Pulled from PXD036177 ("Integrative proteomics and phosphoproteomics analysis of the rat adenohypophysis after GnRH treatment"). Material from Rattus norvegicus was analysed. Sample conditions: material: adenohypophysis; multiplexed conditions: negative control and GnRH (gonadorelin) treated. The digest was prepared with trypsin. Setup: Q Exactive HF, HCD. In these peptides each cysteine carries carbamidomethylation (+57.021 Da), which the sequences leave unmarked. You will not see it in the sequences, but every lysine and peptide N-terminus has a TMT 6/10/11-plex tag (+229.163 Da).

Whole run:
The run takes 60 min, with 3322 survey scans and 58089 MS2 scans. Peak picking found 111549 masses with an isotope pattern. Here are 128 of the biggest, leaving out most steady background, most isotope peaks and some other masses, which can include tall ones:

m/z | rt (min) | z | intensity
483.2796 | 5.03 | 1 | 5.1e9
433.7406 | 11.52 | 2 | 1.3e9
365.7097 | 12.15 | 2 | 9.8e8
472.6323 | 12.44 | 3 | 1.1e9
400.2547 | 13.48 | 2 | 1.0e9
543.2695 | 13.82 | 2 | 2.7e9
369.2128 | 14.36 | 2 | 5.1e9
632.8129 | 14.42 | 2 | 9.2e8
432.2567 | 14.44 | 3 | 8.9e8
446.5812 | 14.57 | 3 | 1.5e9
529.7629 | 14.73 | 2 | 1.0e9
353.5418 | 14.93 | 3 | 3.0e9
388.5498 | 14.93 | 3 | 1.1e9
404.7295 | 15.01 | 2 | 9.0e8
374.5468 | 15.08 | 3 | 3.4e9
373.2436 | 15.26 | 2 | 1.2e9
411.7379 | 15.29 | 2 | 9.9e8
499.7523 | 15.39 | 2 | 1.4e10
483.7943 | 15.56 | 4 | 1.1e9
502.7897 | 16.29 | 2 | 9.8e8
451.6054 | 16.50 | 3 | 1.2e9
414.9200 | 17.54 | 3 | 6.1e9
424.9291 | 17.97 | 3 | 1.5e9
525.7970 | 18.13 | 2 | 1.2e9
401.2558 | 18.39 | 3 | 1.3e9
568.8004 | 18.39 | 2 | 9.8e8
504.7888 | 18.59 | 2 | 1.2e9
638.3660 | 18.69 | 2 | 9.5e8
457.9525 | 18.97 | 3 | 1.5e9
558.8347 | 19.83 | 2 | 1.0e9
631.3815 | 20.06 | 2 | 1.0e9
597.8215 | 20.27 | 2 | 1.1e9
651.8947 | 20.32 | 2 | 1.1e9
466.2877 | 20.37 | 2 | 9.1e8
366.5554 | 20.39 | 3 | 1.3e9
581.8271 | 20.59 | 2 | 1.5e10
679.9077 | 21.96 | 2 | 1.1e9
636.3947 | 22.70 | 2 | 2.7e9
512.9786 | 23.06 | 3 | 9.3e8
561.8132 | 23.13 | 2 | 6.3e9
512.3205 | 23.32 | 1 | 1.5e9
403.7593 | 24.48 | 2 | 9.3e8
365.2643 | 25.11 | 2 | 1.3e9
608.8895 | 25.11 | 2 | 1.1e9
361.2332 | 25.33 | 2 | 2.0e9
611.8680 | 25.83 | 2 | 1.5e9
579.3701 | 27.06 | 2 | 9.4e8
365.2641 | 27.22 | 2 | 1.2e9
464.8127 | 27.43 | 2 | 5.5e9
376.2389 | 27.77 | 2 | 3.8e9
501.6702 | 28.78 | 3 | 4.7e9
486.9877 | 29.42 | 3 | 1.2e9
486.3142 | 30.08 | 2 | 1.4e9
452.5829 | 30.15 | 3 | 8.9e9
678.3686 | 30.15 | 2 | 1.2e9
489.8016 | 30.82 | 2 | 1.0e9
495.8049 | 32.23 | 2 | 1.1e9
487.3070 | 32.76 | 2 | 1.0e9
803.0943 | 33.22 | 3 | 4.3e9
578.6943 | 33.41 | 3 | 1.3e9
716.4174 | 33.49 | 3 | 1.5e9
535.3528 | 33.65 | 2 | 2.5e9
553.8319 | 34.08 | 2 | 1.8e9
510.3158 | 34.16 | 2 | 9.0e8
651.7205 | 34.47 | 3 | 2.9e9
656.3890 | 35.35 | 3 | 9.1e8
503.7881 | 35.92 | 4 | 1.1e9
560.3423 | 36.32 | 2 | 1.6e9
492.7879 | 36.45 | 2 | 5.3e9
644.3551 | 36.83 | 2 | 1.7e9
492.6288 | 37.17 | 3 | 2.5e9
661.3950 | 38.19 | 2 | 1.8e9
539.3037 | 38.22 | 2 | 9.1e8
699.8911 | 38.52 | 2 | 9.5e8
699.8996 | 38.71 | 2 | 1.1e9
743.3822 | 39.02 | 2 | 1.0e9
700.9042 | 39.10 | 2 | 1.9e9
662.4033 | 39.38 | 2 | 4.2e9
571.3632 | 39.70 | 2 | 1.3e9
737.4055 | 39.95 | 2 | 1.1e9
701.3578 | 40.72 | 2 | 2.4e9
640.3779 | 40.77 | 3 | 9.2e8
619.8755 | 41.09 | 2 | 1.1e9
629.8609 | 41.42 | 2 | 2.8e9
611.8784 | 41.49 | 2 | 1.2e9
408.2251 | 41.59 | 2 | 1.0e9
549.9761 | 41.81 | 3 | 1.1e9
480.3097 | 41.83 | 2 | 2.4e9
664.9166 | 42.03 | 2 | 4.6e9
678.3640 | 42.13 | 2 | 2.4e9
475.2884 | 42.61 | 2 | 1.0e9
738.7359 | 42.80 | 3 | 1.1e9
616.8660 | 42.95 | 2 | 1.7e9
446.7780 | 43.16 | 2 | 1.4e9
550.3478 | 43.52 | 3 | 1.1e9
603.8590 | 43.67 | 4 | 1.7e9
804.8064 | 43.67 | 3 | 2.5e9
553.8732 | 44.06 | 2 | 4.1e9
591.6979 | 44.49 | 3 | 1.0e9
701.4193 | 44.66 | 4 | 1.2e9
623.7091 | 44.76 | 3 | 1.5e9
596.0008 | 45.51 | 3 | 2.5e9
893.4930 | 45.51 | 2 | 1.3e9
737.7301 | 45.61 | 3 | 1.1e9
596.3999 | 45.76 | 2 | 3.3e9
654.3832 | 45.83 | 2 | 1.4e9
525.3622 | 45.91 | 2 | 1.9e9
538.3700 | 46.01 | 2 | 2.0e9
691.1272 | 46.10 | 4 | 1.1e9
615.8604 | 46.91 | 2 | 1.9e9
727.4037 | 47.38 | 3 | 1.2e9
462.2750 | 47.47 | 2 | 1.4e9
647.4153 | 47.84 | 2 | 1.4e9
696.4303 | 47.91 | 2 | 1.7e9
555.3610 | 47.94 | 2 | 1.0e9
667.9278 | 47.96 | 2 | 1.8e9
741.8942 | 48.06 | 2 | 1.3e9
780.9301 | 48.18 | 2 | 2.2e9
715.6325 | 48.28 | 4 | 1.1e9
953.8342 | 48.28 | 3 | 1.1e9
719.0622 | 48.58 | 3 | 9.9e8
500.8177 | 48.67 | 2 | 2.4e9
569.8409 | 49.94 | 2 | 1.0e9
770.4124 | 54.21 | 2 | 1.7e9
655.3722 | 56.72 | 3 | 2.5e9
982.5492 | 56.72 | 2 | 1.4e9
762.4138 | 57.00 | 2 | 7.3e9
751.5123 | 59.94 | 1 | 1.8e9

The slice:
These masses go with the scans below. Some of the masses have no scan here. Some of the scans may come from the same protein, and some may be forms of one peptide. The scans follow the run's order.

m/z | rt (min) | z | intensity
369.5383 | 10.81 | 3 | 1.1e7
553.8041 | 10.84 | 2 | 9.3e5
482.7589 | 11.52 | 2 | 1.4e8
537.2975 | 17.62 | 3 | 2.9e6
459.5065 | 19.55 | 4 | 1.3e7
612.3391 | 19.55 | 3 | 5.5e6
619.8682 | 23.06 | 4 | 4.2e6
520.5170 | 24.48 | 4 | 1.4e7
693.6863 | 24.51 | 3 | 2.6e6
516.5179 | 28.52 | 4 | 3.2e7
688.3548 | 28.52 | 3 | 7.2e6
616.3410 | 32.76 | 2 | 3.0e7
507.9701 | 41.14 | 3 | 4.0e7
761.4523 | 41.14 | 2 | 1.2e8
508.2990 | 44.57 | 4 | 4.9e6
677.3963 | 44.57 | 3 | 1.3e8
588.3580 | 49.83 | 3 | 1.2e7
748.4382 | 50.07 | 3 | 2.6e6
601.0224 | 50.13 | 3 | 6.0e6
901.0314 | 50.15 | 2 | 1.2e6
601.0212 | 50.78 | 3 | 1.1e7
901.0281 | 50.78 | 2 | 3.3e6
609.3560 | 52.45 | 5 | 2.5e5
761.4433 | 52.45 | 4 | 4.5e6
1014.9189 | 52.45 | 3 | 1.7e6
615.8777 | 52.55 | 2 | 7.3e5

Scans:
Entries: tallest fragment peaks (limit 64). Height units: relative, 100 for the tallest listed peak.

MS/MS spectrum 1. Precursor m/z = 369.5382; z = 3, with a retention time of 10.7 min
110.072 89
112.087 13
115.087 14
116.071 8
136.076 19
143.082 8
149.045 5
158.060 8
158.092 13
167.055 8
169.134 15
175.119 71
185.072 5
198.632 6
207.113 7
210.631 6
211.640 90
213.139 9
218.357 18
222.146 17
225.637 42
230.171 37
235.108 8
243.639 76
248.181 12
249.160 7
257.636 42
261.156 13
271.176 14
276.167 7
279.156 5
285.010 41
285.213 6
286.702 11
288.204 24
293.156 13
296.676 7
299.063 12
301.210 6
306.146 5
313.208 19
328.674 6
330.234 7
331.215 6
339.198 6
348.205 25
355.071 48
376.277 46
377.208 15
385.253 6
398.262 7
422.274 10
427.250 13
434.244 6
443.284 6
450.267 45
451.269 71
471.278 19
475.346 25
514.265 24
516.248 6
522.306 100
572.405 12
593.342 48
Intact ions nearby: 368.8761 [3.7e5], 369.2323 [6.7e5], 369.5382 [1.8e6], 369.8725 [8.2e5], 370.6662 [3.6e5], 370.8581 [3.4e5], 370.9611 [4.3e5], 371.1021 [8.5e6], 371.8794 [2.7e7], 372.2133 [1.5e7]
Fragment ions: 175.119 is y1 +R | 288.204 is y2 +I | 451.269 is y3 +Y | 522.306 is y4 +A | 593.342 is y5 +A | 377.208 is b1 +M(ox) | 514.265 is b2 +H | 257.636 is b2^2+ | 293.156 is b3^2+ +A | 328.674 is b4^2+ +A | 158.092 is y1-17 | 271.176 is y2-17 | 434.244 is y3-17 | 450.267 is b2-64 | 348.205 is precursor-64^3+ | 306.146 is int AAY | 110.072 is immonium H | 112.087 is immonium R-17 | 136.076 is immonium Y | 230.171 is intact tag
Top candidate: M(ox)HAAYIR
Estimated probability: 0.99
From: NADH dehydrogenase [ubiquinone] iron-sulfur protein 2, mitochondrial (Ndufs2, Q641Y2)

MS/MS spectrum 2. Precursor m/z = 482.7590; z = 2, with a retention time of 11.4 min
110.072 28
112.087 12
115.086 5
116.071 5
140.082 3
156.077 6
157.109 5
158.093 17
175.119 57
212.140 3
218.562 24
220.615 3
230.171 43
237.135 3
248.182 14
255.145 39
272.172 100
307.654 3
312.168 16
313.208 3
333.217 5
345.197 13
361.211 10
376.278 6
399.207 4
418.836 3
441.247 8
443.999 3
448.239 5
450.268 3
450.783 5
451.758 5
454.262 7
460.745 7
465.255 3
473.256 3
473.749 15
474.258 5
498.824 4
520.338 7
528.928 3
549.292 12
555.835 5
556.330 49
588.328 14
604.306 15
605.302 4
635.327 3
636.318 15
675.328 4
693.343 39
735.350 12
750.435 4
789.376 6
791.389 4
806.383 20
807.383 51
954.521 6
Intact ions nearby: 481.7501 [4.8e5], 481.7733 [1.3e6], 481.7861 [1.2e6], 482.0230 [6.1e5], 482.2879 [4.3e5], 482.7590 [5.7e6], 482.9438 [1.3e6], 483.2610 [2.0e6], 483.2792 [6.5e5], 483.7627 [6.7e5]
Fragment ions: 175.119 is y1 +R | 272.172 is y2 +P | 604.306 is y6 | 361.211 is b1 +M | 448.239 is b2 +S | 549.292 is b3 +T | 636.318 is b4 +S | 693.343 is b5 +G | 157.109 is y1-18 | 158.093 is y1-17 | 255.145 is y2-17 | 312.168 is y3-17 | 675.328 is b5-18 | 333.217 is a1 | 473.749 is precursor-18^2+ | 112.087 is immonium R-17 | 230.171 is intact tag
Top candidate: MSTSGPR
Estimated probability: 0.98
From: Keratin, type II cytoskeletal 8 (Krt8, Q10758) (or a close relative)

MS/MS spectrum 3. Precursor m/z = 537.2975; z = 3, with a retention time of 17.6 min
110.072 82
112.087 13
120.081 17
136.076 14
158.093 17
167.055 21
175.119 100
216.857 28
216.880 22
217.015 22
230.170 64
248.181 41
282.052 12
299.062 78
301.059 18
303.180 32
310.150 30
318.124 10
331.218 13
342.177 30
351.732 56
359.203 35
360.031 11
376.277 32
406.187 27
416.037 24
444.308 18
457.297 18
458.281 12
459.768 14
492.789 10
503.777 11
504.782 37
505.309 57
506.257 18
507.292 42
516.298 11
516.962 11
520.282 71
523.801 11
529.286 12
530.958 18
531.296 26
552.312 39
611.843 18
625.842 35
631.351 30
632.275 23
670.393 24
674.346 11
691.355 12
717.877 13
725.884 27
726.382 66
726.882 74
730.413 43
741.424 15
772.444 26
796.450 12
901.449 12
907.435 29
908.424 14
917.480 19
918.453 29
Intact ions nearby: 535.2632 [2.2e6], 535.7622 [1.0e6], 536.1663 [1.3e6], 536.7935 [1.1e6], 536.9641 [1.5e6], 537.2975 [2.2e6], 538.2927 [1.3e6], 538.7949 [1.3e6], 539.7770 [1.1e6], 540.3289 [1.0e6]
Fragment ions: 175.119 is y1 +R | 359.203 is y3 +PS | 691.355 is y6 +QGF | 907.435 is y8 +SE | 351.732 is b2^2+ +KD | 459.768 is b4^2+ +SE | 523.801 is b5^2+ +Q | 552.312 is b6^2+ +G | 625.842 is b7^2+ +F | 717.877 is b9^2+ +PS | 158.093 is y1-17 | 342.177 is y3-17 | 530.958 is precursor-18^3+ | 531.296 is precursor-17^3+ | 112.087 is immonium R-17 | 120.081 is immonium F | 230.170 is intact tag
Top candidate: KDSEQGFPSR at M+1
Estimated probability: 0.98
From: Protein piccolo (Pclo, Q9JKS6)

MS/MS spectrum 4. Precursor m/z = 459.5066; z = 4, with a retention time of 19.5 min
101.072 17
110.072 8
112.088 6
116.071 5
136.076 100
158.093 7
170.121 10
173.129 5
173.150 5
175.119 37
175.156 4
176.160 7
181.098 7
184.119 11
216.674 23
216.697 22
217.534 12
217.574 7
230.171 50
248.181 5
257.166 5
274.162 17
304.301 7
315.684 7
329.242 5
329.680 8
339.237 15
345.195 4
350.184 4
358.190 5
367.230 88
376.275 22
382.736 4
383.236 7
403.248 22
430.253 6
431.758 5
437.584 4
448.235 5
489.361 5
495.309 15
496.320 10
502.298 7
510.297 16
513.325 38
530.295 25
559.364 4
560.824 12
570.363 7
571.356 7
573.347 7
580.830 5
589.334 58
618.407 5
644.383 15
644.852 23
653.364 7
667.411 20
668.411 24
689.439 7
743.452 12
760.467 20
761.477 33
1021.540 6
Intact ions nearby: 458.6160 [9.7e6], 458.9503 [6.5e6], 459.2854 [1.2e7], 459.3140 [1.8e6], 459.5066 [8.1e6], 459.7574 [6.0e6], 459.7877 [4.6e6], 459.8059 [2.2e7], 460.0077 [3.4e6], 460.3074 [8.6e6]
Fragment ions: 175.119 is y1 +R | 448.235 is y3 +LC | 403.248 is y4^2+ +K | 510.297 is y6^2+ +VD | 560.824 is y7^2+ +T | 589.334 is y8^2+ +G | 653.364 is y9^2+ +Q | 367.230 is b1 +H | 184.119 is b1^2+ | 530.295 is b2 +Y | 329.680 is b3^2+ +Q | 358.190 is b4^2+ +G | 158.093 is y1-17 | 644.852 is y9-17^2+ | 339.237 is a1 | 502.298 is a2 | 101.072 is immonium Q | 110.072 is immonium H | 112.088 is immonium R-17 | 136.076 is immonium Y | 230.171 is intact tag
Top candidate: HYQGTVDKLCR
Estimated probability: 0.99
From: Syntaxin-binding protein 1 (Stxbp1, P61765)

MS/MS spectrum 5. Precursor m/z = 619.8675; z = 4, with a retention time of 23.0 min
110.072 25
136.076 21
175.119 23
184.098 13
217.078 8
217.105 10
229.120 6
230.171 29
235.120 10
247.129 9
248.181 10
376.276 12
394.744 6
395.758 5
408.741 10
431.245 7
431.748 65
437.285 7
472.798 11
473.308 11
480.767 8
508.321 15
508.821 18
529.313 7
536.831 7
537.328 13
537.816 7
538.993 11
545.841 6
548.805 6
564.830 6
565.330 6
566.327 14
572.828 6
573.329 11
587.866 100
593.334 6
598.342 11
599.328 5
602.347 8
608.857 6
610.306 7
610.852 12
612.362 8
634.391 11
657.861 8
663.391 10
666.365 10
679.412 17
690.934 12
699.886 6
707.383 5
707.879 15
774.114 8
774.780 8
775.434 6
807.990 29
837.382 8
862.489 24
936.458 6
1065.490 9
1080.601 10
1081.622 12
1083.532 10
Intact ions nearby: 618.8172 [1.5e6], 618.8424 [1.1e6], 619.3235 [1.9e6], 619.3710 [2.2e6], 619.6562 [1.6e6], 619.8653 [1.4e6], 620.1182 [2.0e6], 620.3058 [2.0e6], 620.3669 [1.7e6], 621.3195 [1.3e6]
Fragment ions: 376.276 is y1 +K | 663.391 is y4 +GTE | 634.391 is y9^2+ | 690.934 is y10^2+ +I | 807.990 is y12^2+ +PH | 538.993 is y12^3+ | 862.489 is b3 +KCD | 431.748 is b3^2+ | 548.805 is b5^2+ +PH | 110.072 is immonium H | 230.171 is intact tag
Top candidate: KCDPHIGLLHR(me2)GTEK
Estimated probability: 0.35
From: NADH dehydrogenase [ubiquinone] iron-sulfur protein 2, mitochondrial (Ndufs2, Q641Y2), if the peptide is right

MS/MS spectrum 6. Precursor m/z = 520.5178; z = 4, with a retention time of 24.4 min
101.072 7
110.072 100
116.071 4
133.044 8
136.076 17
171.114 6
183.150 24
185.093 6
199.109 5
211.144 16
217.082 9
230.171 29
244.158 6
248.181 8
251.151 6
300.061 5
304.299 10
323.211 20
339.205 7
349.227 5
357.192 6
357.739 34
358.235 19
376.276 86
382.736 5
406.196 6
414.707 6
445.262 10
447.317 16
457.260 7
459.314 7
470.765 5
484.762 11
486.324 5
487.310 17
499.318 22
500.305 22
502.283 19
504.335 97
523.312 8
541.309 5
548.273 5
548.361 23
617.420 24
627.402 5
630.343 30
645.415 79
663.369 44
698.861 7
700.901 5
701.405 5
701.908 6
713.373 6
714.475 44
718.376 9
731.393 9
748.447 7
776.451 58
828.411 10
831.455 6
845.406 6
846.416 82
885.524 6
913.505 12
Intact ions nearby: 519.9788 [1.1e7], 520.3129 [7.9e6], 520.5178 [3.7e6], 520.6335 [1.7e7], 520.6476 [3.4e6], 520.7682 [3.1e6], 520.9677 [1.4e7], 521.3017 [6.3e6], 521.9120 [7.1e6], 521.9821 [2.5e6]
Fragment ions: 376.276 is y1 +K | 523.312 is y2 +M(ox) | 718.376 is b4 | 831.455 is b5 +L | 484.762 is b6^2+ +H | 541.309 is b7^2+ +L | 698.861 is b10^2+ +AED | 459.314 is y2-64 | 110.072 is immonium H | 133.044 is immonium C(cam) | 136.076 is immonium Y | 230.171 is intact tag
Top candidate: YSTHLHLAEDCM(ox)K
Estimated probability: 0.99
From: Syntaxin-binding protein 1 (Stxbp1, P61765)
Further peaks fit a co-eluting peptide: QSGQTDPLQK, 3+, precursor 520.63. Ions: 445.262 is b2 | 502.283 is b3 | 504.335 is y2 | 617.420 is y3 | 630.343 is b4 | 714.475 is y4 | 731.393 is b5 | 846.416 is b6

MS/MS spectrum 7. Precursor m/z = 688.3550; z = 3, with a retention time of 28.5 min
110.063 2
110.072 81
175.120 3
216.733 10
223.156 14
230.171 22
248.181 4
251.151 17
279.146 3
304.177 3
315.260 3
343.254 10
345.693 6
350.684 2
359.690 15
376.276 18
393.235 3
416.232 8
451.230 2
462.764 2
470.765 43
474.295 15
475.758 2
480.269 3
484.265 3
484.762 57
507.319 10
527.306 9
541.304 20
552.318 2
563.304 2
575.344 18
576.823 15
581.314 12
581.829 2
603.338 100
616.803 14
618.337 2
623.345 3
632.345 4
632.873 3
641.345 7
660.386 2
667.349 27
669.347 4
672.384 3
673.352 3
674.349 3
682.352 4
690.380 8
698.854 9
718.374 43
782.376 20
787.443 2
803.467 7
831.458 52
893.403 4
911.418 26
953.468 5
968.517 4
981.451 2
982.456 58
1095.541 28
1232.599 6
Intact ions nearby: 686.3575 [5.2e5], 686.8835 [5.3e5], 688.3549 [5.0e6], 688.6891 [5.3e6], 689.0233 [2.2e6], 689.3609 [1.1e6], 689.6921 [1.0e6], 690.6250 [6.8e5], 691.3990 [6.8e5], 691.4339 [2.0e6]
Relative to scan 6, this peptide measures about 16.00 Da lighter. The peaks in common include that scan's b4, b5, b6^2+, b7^2+, b10^2+ and y1. Moved by the same mass: scan 6's y2 to 507.319.
Fragment ions: 376.276 is y1 +K | 507.319 is y2 +M | 667.349 is y3 +C | 782.376 is y4 +D | 911.418 is y5 +E | 982.456 is y6 +A | 1095.541 is y7 +L | 1232.599 is y8 +H | 616.803 is y8^2+ | 673.352 is y9^2+ +L | 393.235 is b1 +Y | 480.269 is b2 +S | 581.314 is b3 +T | 718.374 is b4 +H | 359.690 is b4^2+ | 831.458 is b5 +L | 416.232 is b5^2+ | 968.517 is b6 +H | 484.762 is b6^2+ | 541.304 is b7^2+ +L | 576.823 is b8^2+ +A | 641.345 is b9^2+ +E | 698.854 is b10^2+ +D | 893.403 is y5-18 | 563.304 is b3-18 | 350.684 is b4-18^2+ | 475.758 is b6-18^2+ | 632.345 is b9-18^2+ | 690.380 is a4 | 803.467 is a5 | 682.352 is precursor-18^3+ | 223.156 is int HL-28 | 251.151 is int HL | 451.230 is int HLAE | 110.072 is immonium H | 230.171 is intact tag
Top candidate: YSTHLHLAEDCMK
Estimated probability: 0.99
From: Syntaxin-binding protein 1 (Stxbp1, P61765)

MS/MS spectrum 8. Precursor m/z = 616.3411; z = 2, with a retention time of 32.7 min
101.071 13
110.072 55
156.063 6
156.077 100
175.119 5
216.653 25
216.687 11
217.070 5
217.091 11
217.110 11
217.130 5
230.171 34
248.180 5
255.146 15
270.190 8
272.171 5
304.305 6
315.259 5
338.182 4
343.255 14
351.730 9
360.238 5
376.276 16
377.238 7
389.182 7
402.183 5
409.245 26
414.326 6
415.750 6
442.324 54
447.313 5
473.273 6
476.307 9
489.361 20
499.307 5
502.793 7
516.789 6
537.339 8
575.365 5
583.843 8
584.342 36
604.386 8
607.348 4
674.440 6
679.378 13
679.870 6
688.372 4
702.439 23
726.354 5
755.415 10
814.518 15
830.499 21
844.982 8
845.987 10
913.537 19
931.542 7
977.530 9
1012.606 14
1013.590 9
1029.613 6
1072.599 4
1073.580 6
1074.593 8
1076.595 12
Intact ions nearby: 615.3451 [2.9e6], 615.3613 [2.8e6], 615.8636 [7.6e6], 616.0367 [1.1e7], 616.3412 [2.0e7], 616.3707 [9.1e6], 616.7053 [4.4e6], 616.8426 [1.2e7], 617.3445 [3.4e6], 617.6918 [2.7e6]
Fragment ions: 156.077 is y1 +H | 255.146 is y2 +V | 402.183 is y3 +M(ox) | 343.255 is b1 +L | 442.324 is b2 +V | 702.439 is b4 +PY | 830.499 is b5 +Q | 977.530 is b6 +M(ox) | 1076.595 is b7 +V | 338.182 is y3-64 | 726.354 is y6-64 | 913.537 is b6-64 | 1012.606 is b7-64 | 315.259 is a1 | 414.326 is a2 | 584.342 is precursor-64^2+ | 389.182 is int PYQ | 101.071 is immonium Q | 110.072 is immonium H | 230.171 is intact tag
Top candidate: LVPYQM(ox)VH
Estimated probability: 0.99
From: Cytochrome c oxidase subunit 5B, mitochondrial (Cox5b, P12075)

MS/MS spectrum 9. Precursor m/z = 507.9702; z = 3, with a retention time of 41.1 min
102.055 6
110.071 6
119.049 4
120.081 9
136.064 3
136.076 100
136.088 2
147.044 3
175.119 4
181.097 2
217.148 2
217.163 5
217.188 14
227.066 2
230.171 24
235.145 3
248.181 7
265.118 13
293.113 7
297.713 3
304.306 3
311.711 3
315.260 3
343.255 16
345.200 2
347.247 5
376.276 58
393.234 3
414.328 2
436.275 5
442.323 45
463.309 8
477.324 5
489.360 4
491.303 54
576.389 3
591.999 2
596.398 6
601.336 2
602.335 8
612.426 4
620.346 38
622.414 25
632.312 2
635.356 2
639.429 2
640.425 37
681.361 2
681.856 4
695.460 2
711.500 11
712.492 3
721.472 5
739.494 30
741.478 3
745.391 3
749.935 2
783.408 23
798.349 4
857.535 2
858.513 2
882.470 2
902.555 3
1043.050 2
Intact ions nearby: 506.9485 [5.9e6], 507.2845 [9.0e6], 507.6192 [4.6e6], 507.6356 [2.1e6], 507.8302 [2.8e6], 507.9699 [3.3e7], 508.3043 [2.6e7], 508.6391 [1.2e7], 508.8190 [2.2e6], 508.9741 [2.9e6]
Fragment ions: 376.276 is y1 +K | 491.303 is y2 +D | 620.346 is y3 +E | 783.408 is y4 +Y | 882.470 is y5 +V | 343.255 is b1 +I | 442.323 is b2 +V | 640.425 is b4 +PT | 739.494 is b5 +V | 902.555 is b6 +Y | 602.335 is y3-18 | 622.414 is b4-18 | 315.260 is a1 | 414.328 is a2 | 612.426 is a4 | 711.500 is a5 | 265.118 is int YE-28 | 293.113 is int YE | 102.055 is immonium E | 136.076 is immonium Y | 230.171 is intact tag
Top candidate: IVPTVYEDK
Estimated probability: 0.99
From: Endoplasmic reticulum-Golgi intermediate compartment protein (Ergic1, A0ABK0LBR7)

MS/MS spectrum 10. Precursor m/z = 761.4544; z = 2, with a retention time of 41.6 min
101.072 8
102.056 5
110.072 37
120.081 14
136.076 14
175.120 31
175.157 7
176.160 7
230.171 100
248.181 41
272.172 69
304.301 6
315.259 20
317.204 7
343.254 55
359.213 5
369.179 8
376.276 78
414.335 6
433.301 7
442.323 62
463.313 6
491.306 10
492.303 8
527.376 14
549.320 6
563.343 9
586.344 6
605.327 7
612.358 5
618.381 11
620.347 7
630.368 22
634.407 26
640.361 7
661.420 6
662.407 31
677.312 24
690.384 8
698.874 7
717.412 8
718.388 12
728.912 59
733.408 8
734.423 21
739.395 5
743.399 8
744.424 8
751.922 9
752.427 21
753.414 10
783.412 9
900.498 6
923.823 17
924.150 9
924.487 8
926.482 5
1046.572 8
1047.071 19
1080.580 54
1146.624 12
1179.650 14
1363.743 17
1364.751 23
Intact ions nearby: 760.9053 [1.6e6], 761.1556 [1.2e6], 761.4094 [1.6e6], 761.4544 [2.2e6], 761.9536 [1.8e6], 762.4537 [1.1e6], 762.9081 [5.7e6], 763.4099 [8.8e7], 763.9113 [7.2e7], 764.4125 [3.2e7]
The same neutral mass as scan 9, at another charge and at about the same time. Shared peaks include that scan's b1, b2, y1, y2, y3 and y4.
Fragment ions: 376.276 is y1 +K | 491.306 is y2 +D | 620.347 is y3 +E | 783.412 is y4 +Y | 1080.580 is y7 +PTV | 1179.650 is y8 +V | 343.254 is b1 +I | 442.323 is b2 +V | 1146.624 is b8 | 315.259 is a1 | 102.056 is immonium E | 136.076 is immonium Y | 230.171 is intact tag
Top candidate: IVPTVYEDK
Estimated probability: 0.99
From: Endoplasmic reticulum-Golgi intermediate compartment protein (Ergic1, A0ABK0LBR7)

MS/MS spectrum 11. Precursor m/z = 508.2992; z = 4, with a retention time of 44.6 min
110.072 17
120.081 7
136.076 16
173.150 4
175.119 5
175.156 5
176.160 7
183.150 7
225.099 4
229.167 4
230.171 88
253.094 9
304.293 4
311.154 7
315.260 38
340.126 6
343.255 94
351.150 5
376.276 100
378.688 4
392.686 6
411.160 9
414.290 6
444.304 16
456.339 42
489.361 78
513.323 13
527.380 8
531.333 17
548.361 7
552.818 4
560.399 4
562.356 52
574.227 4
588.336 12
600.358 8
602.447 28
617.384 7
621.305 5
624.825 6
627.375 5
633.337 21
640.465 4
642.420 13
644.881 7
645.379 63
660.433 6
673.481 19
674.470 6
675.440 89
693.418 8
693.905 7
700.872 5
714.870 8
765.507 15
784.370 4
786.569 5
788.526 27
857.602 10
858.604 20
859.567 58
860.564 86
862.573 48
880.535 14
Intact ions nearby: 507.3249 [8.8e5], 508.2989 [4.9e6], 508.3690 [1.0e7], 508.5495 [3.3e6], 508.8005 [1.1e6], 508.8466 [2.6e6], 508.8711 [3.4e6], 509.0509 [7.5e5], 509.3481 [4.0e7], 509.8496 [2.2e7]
Fragment ions: 376.276 is y1 +K | 489.361 is y2 +L | 602.447 is y3 +I | 765.507 is y4 +Y | 880.535 is y5 +D | 552.818 is y7^2+ +SH | 588.336 is y8^2+ +A | 644.881 is y9^2+ +L | 343.255 is b1 +L | 444.304 is b2 +T | 531.333 is b3 +S | 645.379 is b4 +N | 633.337 is b10^2+ | 714.870 is b11^2+ +Y | 513.323 is b3-18 | 627.375 is b4-18 | 624.825 is b10-17^2+ | 315.260 is a1 | 617.384 is a4 | 225.099 is int SH | 253.094 is int HD | 340.126 is int SHD | 411.160 is int ASHD | 621.305 is int PLASHD | 110.072 is immonium H | 136.076 is immonium Y | 230.171 is intact tag
Top candidate: LTSNPLASHDYILK
Estimated probability: 0.99
From: Endoplasmic reticulum-Golgi intermediate compartment protein (Ergic1, A0ABK0LBR7)

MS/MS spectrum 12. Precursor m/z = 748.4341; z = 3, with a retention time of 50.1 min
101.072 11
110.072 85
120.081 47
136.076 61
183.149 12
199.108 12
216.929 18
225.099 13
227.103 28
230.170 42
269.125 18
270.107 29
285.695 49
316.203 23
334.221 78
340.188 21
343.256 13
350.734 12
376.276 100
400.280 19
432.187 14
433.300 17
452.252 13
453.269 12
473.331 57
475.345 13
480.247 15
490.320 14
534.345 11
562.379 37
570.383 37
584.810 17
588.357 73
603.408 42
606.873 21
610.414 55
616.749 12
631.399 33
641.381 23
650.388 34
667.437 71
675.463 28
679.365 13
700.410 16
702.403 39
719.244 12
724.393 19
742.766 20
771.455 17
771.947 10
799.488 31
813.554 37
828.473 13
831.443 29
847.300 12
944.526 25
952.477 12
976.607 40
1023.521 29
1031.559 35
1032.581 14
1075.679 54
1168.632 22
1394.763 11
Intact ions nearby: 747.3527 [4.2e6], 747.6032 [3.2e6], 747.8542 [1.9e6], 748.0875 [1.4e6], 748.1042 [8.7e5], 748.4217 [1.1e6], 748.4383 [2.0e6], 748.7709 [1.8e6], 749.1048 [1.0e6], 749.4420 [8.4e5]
Fragment ions: 376.276 is y1 +K | 588.357 is y3 +PD | 702.403 is y4 +N | 831.443 is y5 +E | 944.526 is y6 +L | 1031.559 is y7 +S | 1168.632 is y8 +H | 584.810 is y8^2+ | 343.256 is b1 +L | 490.320 is b2 +F | 603.408 is b3 +L | 813.554 is b5 +PL | 976.607 is b6 +Y | 1075.679 is b7 +V | 606.873 is b8^2+ +H | 650.388 is b9^2+ +S | 771.455 is b11^2+ +LE | 828.473 is b12^2+ +N | 641.381 is b9-18^2+ | 742.766 is precursor-17^3+ | 225.099 is int HS | 110.072 is immonium H | 120.081 is immonium F | 136.076 is immonium Y | 230.170 is intact tag
Top candidate: LFLPLYVHSLENPDK
Estimated probability: 0.99
From: C-type lectin domain containing 16A (Clec16a, A0A8I5ZW56)
Further peaks fit a co-eluting peptide: VMYTPMAPGNYLISVK, 3+, precursor 748.09. Ions: 475.345 is y2 | 562.379 is y3 | 675.463 is y4 | 724.393 is b4 | 1023.521 is b7

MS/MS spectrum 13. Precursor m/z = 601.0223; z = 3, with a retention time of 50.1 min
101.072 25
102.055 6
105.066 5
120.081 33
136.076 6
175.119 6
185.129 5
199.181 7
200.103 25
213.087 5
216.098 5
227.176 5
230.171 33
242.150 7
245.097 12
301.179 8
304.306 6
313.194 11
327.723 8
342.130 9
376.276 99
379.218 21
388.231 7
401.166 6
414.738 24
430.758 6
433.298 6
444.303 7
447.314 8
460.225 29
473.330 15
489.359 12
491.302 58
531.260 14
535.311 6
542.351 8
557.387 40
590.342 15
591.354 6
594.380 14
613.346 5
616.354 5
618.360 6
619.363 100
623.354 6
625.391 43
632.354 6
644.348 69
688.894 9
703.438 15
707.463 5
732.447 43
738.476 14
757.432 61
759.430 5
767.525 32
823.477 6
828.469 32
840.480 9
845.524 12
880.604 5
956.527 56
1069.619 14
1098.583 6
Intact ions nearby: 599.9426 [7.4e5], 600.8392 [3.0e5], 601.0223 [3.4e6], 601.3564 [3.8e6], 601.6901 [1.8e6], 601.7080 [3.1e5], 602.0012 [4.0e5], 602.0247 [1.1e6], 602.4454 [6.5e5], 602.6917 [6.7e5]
Fragment ions: 376.276 is y1 +K | 491.302 is y2 +D | 619.363 is y3 +Q | 732.447 is y4 +I | 845.524 is y5 +L | 460.225 is b2 +DN(deam) | 531.260 is b3 +A | 644.348 is b4 +L | 757.432 is b5 +L | 828.469 is b6 +A | 956.527 is b7 +Q | 1069.619 is b8 +L | 301.179 is y3-18^2+ | 616.354 is a4 | 185.129 is int AL | 199.181 is int LL-28 | 200.103 is int AQ | 227.176 is int LL | 242.150 is int QL | 101.072 is immonium Q | 230.171 is intact tag
Top candidate: DN(deam)ALLAQLIQDK
Estimated probability: 0.98
From: Syntaxin-binding protein 1 (Stxbp1, P61765)

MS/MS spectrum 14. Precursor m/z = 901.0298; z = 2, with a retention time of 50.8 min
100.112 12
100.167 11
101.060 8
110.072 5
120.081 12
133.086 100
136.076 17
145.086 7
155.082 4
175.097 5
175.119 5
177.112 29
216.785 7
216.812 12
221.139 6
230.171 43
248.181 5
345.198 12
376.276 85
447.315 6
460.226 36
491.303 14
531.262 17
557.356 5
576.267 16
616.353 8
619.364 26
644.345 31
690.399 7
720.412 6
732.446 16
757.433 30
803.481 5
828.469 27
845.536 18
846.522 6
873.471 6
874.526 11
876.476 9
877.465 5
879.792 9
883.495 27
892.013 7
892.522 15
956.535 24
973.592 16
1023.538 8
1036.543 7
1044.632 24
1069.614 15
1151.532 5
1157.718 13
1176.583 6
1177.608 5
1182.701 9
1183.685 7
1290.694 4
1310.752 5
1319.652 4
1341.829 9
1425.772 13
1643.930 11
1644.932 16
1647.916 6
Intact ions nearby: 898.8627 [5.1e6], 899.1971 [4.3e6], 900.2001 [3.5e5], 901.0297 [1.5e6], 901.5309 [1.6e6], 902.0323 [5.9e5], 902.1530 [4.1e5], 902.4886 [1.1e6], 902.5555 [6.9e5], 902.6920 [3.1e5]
The same neutral mass as scan 13, in a different charge state. Shared peaks include scan 13's b6, b7, b8, y1, y2, y3, y4 and y5.
Fragment ions: 376.276 is y1 +K | 491.303 is y2 +D | 619.364 is y3 +Q | 732.446 is y4 +I | 845.536 is y5 +L | 973.592 is y6 +Q | 1044.632 is y7 +A | 1157.718 is y8 +L | 1341.829 is y10 +AL | 345.198 is b1 +D | 460.226 is b2 +N(deam) | 531.262 is b3 +A | 644.345 is b4 +L | 757.433 is b5 +L | 828.469 is b6 +A | 956.535 is b7 +Q | 1069.614 is b8 +L | 1182.701 is b9 +I | 1310.752 is b10 +Q | 1425.772 is b11 +D | 720.412 is y11-17^2+ | 616.353 is a4 | 892.013 is precursor-18^2+ | 892.522 is precursor-17^2+ | 230.171 is intact tag
Top candidate: DN(deam)ALLAQLIQDK
Estimated probability: 0.99
From: Syntaxin-binding protein 1 (Stxbp1, P61765)

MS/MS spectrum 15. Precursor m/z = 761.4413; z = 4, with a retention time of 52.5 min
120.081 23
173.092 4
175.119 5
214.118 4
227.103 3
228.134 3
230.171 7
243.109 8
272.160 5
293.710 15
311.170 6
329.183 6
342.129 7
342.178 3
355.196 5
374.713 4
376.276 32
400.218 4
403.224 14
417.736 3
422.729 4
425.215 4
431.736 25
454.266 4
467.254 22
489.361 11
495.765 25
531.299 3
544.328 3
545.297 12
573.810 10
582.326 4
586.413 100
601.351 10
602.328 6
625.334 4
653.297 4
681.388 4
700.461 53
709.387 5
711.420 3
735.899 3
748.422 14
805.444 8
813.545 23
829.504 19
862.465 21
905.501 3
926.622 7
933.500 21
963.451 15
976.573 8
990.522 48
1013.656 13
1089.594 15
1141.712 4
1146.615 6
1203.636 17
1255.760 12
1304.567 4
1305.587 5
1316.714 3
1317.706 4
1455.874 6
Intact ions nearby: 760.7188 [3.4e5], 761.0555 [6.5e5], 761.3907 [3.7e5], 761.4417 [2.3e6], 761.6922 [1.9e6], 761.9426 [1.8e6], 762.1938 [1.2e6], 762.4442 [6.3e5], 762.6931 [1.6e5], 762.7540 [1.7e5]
Fragment ions: 376.276 is y1 +K | 489.361 is y2 +L | 586.413 is y3 +P | 293.710 is y3^2+ | 700.461 is y4 +N | 813.545 is y5 +L | 926.622 is y6 +L | 1013.656 is y7 +S | 1141.712 is y8 +Q | 1255.760 is y9 +N | 1455.874 is y11 +TV | 544.328 is b4 | 601.351 is b5 +G | 748.422 is b6 +F | 805.444 is b7 +G | 862.465 is b8 +G | 933.500 is b9 +A | 990.522 is b10 +G | 1089.594 is b11 +V | 1146.615 is b12 +G | 1203.636 is b13 +G | 1316.714 is b14 +I | 905.501 is a9 | 173.092 is int TA | 214.118 is int VN | 228.134 is int LN | 243.109 is int NQ | 272.160 is int GIT | 311.170 is int QSL-18 | 329.183 is int QSL | 342.178 is int VNQ | 120.081 is immonium F | 230.171 is intact tag | 1317.706 is b14 13C
Top candidate: GSLGGFGGAGVGGITAVTVNQSLLNPLK
Estimated probability: 0.99
From: Keratin, type II cytoskeletal 8 (Krt8, Q10758) (or a close relative)

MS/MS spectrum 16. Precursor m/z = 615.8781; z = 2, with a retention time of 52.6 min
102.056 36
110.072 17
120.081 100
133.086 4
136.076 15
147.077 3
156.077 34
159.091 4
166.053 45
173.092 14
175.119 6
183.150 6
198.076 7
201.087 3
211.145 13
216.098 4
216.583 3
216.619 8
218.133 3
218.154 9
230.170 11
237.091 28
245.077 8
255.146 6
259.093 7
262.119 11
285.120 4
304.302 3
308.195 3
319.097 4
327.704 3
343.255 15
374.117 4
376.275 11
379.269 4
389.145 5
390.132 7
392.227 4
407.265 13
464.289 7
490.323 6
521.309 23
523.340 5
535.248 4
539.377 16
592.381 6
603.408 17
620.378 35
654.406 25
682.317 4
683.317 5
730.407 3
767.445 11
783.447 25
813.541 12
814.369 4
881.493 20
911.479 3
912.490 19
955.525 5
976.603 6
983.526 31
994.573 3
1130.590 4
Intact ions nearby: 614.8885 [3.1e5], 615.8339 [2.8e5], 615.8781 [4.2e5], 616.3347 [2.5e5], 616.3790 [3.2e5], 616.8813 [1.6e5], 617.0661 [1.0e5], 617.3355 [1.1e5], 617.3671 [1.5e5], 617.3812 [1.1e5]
Fragment ions: 156.077 is y1 +H | 255.146 is y2 +V | 343.255 is b1 +L | 490.323 is b2 +F | 603.408 is b3 +L | 813.541 is b5 +PL | 976.603 is b6 +Y | 110.072 is immonium H | 120.081 is immonium F | 136.076 is immonium Y | 230.170 is intact tag
Top candidate: LFLPLYVH
Estimated probability: 0.50
Competing matches: IFIPIYVH (0.50)
From: C-type lectin domain containing 16A (Clec16a, A0A8I5ZW56)

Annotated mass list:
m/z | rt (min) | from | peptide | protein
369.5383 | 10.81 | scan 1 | M(ox)HAAYIR | Ndufs2
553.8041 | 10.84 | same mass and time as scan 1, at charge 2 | M(ox)HAAYIR | Ndufs2
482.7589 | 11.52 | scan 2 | MSTSGPR | Krt8 (or a close relative)
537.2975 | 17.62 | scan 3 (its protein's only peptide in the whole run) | KDSEQGFPSR at M+1 | Pclo (rests on one peptide)
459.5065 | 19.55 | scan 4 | HYQGTVDKLCR | Stxbp1
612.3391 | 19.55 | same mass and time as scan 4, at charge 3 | HYQGTVDKLCR | Stxbp1
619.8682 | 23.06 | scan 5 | KCDPHIGLLHR(me2)GTEK (only a guess) | Ndufs2, if the peptide is right
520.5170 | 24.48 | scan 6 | YSTHLHLAEDCM(ox)K | Stxbp1
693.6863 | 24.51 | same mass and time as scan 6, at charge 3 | YSTHLHLAEDCM(ox)K | Stxbp1
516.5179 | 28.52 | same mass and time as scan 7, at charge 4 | YSTHLHLAEDCMK | Stxbp1
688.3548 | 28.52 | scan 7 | YSTHLHLAEDCMK | Stxbp1
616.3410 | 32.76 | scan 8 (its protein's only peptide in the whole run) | LVPYQM(ox)VH | Cox5b (rests on one peptide)
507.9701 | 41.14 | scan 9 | IVPTVYEDK | Ergic1
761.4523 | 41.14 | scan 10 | IVPTVYEDK | Ergic1
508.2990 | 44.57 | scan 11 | LTSNPLASHDYILK | Ergic1
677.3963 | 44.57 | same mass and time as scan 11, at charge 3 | LTSNPLASHDYILK | Ergic1
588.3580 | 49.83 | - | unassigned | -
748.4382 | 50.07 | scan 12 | LFLPLYVHSLENPDK | Clec16a
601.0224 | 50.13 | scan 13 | DN(deam)ALLAQLIQDK | Stxbp1
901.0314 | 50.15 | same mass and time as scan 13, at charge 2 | DN(deam)ALLAQLIQDK | Stxbp1
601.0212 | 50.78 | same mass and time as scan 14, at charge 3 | DN(deam)ALLAQLIQDK | Stxbp1
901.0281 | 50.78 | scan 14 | DN(deam)ALLAQLIQDK | Stxbp1
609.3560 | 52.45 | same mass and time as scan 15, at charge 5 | GSLGGFGGAGVGGITAVTVNQSLLNPLK | Krt8 (or a close relative)
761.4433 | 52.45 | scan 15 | GSLGGFGGAGVGGITAVTVNQSLLNPLK | Krt8 (or a close relative)
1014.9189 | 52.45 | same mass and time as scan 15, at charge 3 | GSLGGFGGAGVGGITAVTVNQSLLNPLK | Krt8 (or a close relative)
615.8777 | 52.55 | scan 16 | LFLPLYVH (I or L uncertain) | Clec16a

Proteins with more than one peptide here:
- Scans 2 and 15: 2 peptides of Keratin, type II cytoskeletal 8 (Krt8, Q10758). These scans cover residues 12-18 and 50-77 of its 483 residues.
- Scans 4, 6, 7, 13 and 14: 3 peptides of Syntaxin-binding protein 1 (Stxbp1, P61765). These scans cover residues 197-208 and 344-367 of its 594 residues.
- Scans 9, 10 and 11: 2 peptides of Endoplasmic reticulum-Golgi intermediate compartment protein (Ergic1, A0ABK0LBR7). These scans cover residues 200-222 of its 313 residues.
- Scans 12 and 16: 2 peptides of C-type lectin domain containing 16A (Clec16a, A0A8I5ZW56). These scans cover residues 285-299 of its 1060 residues.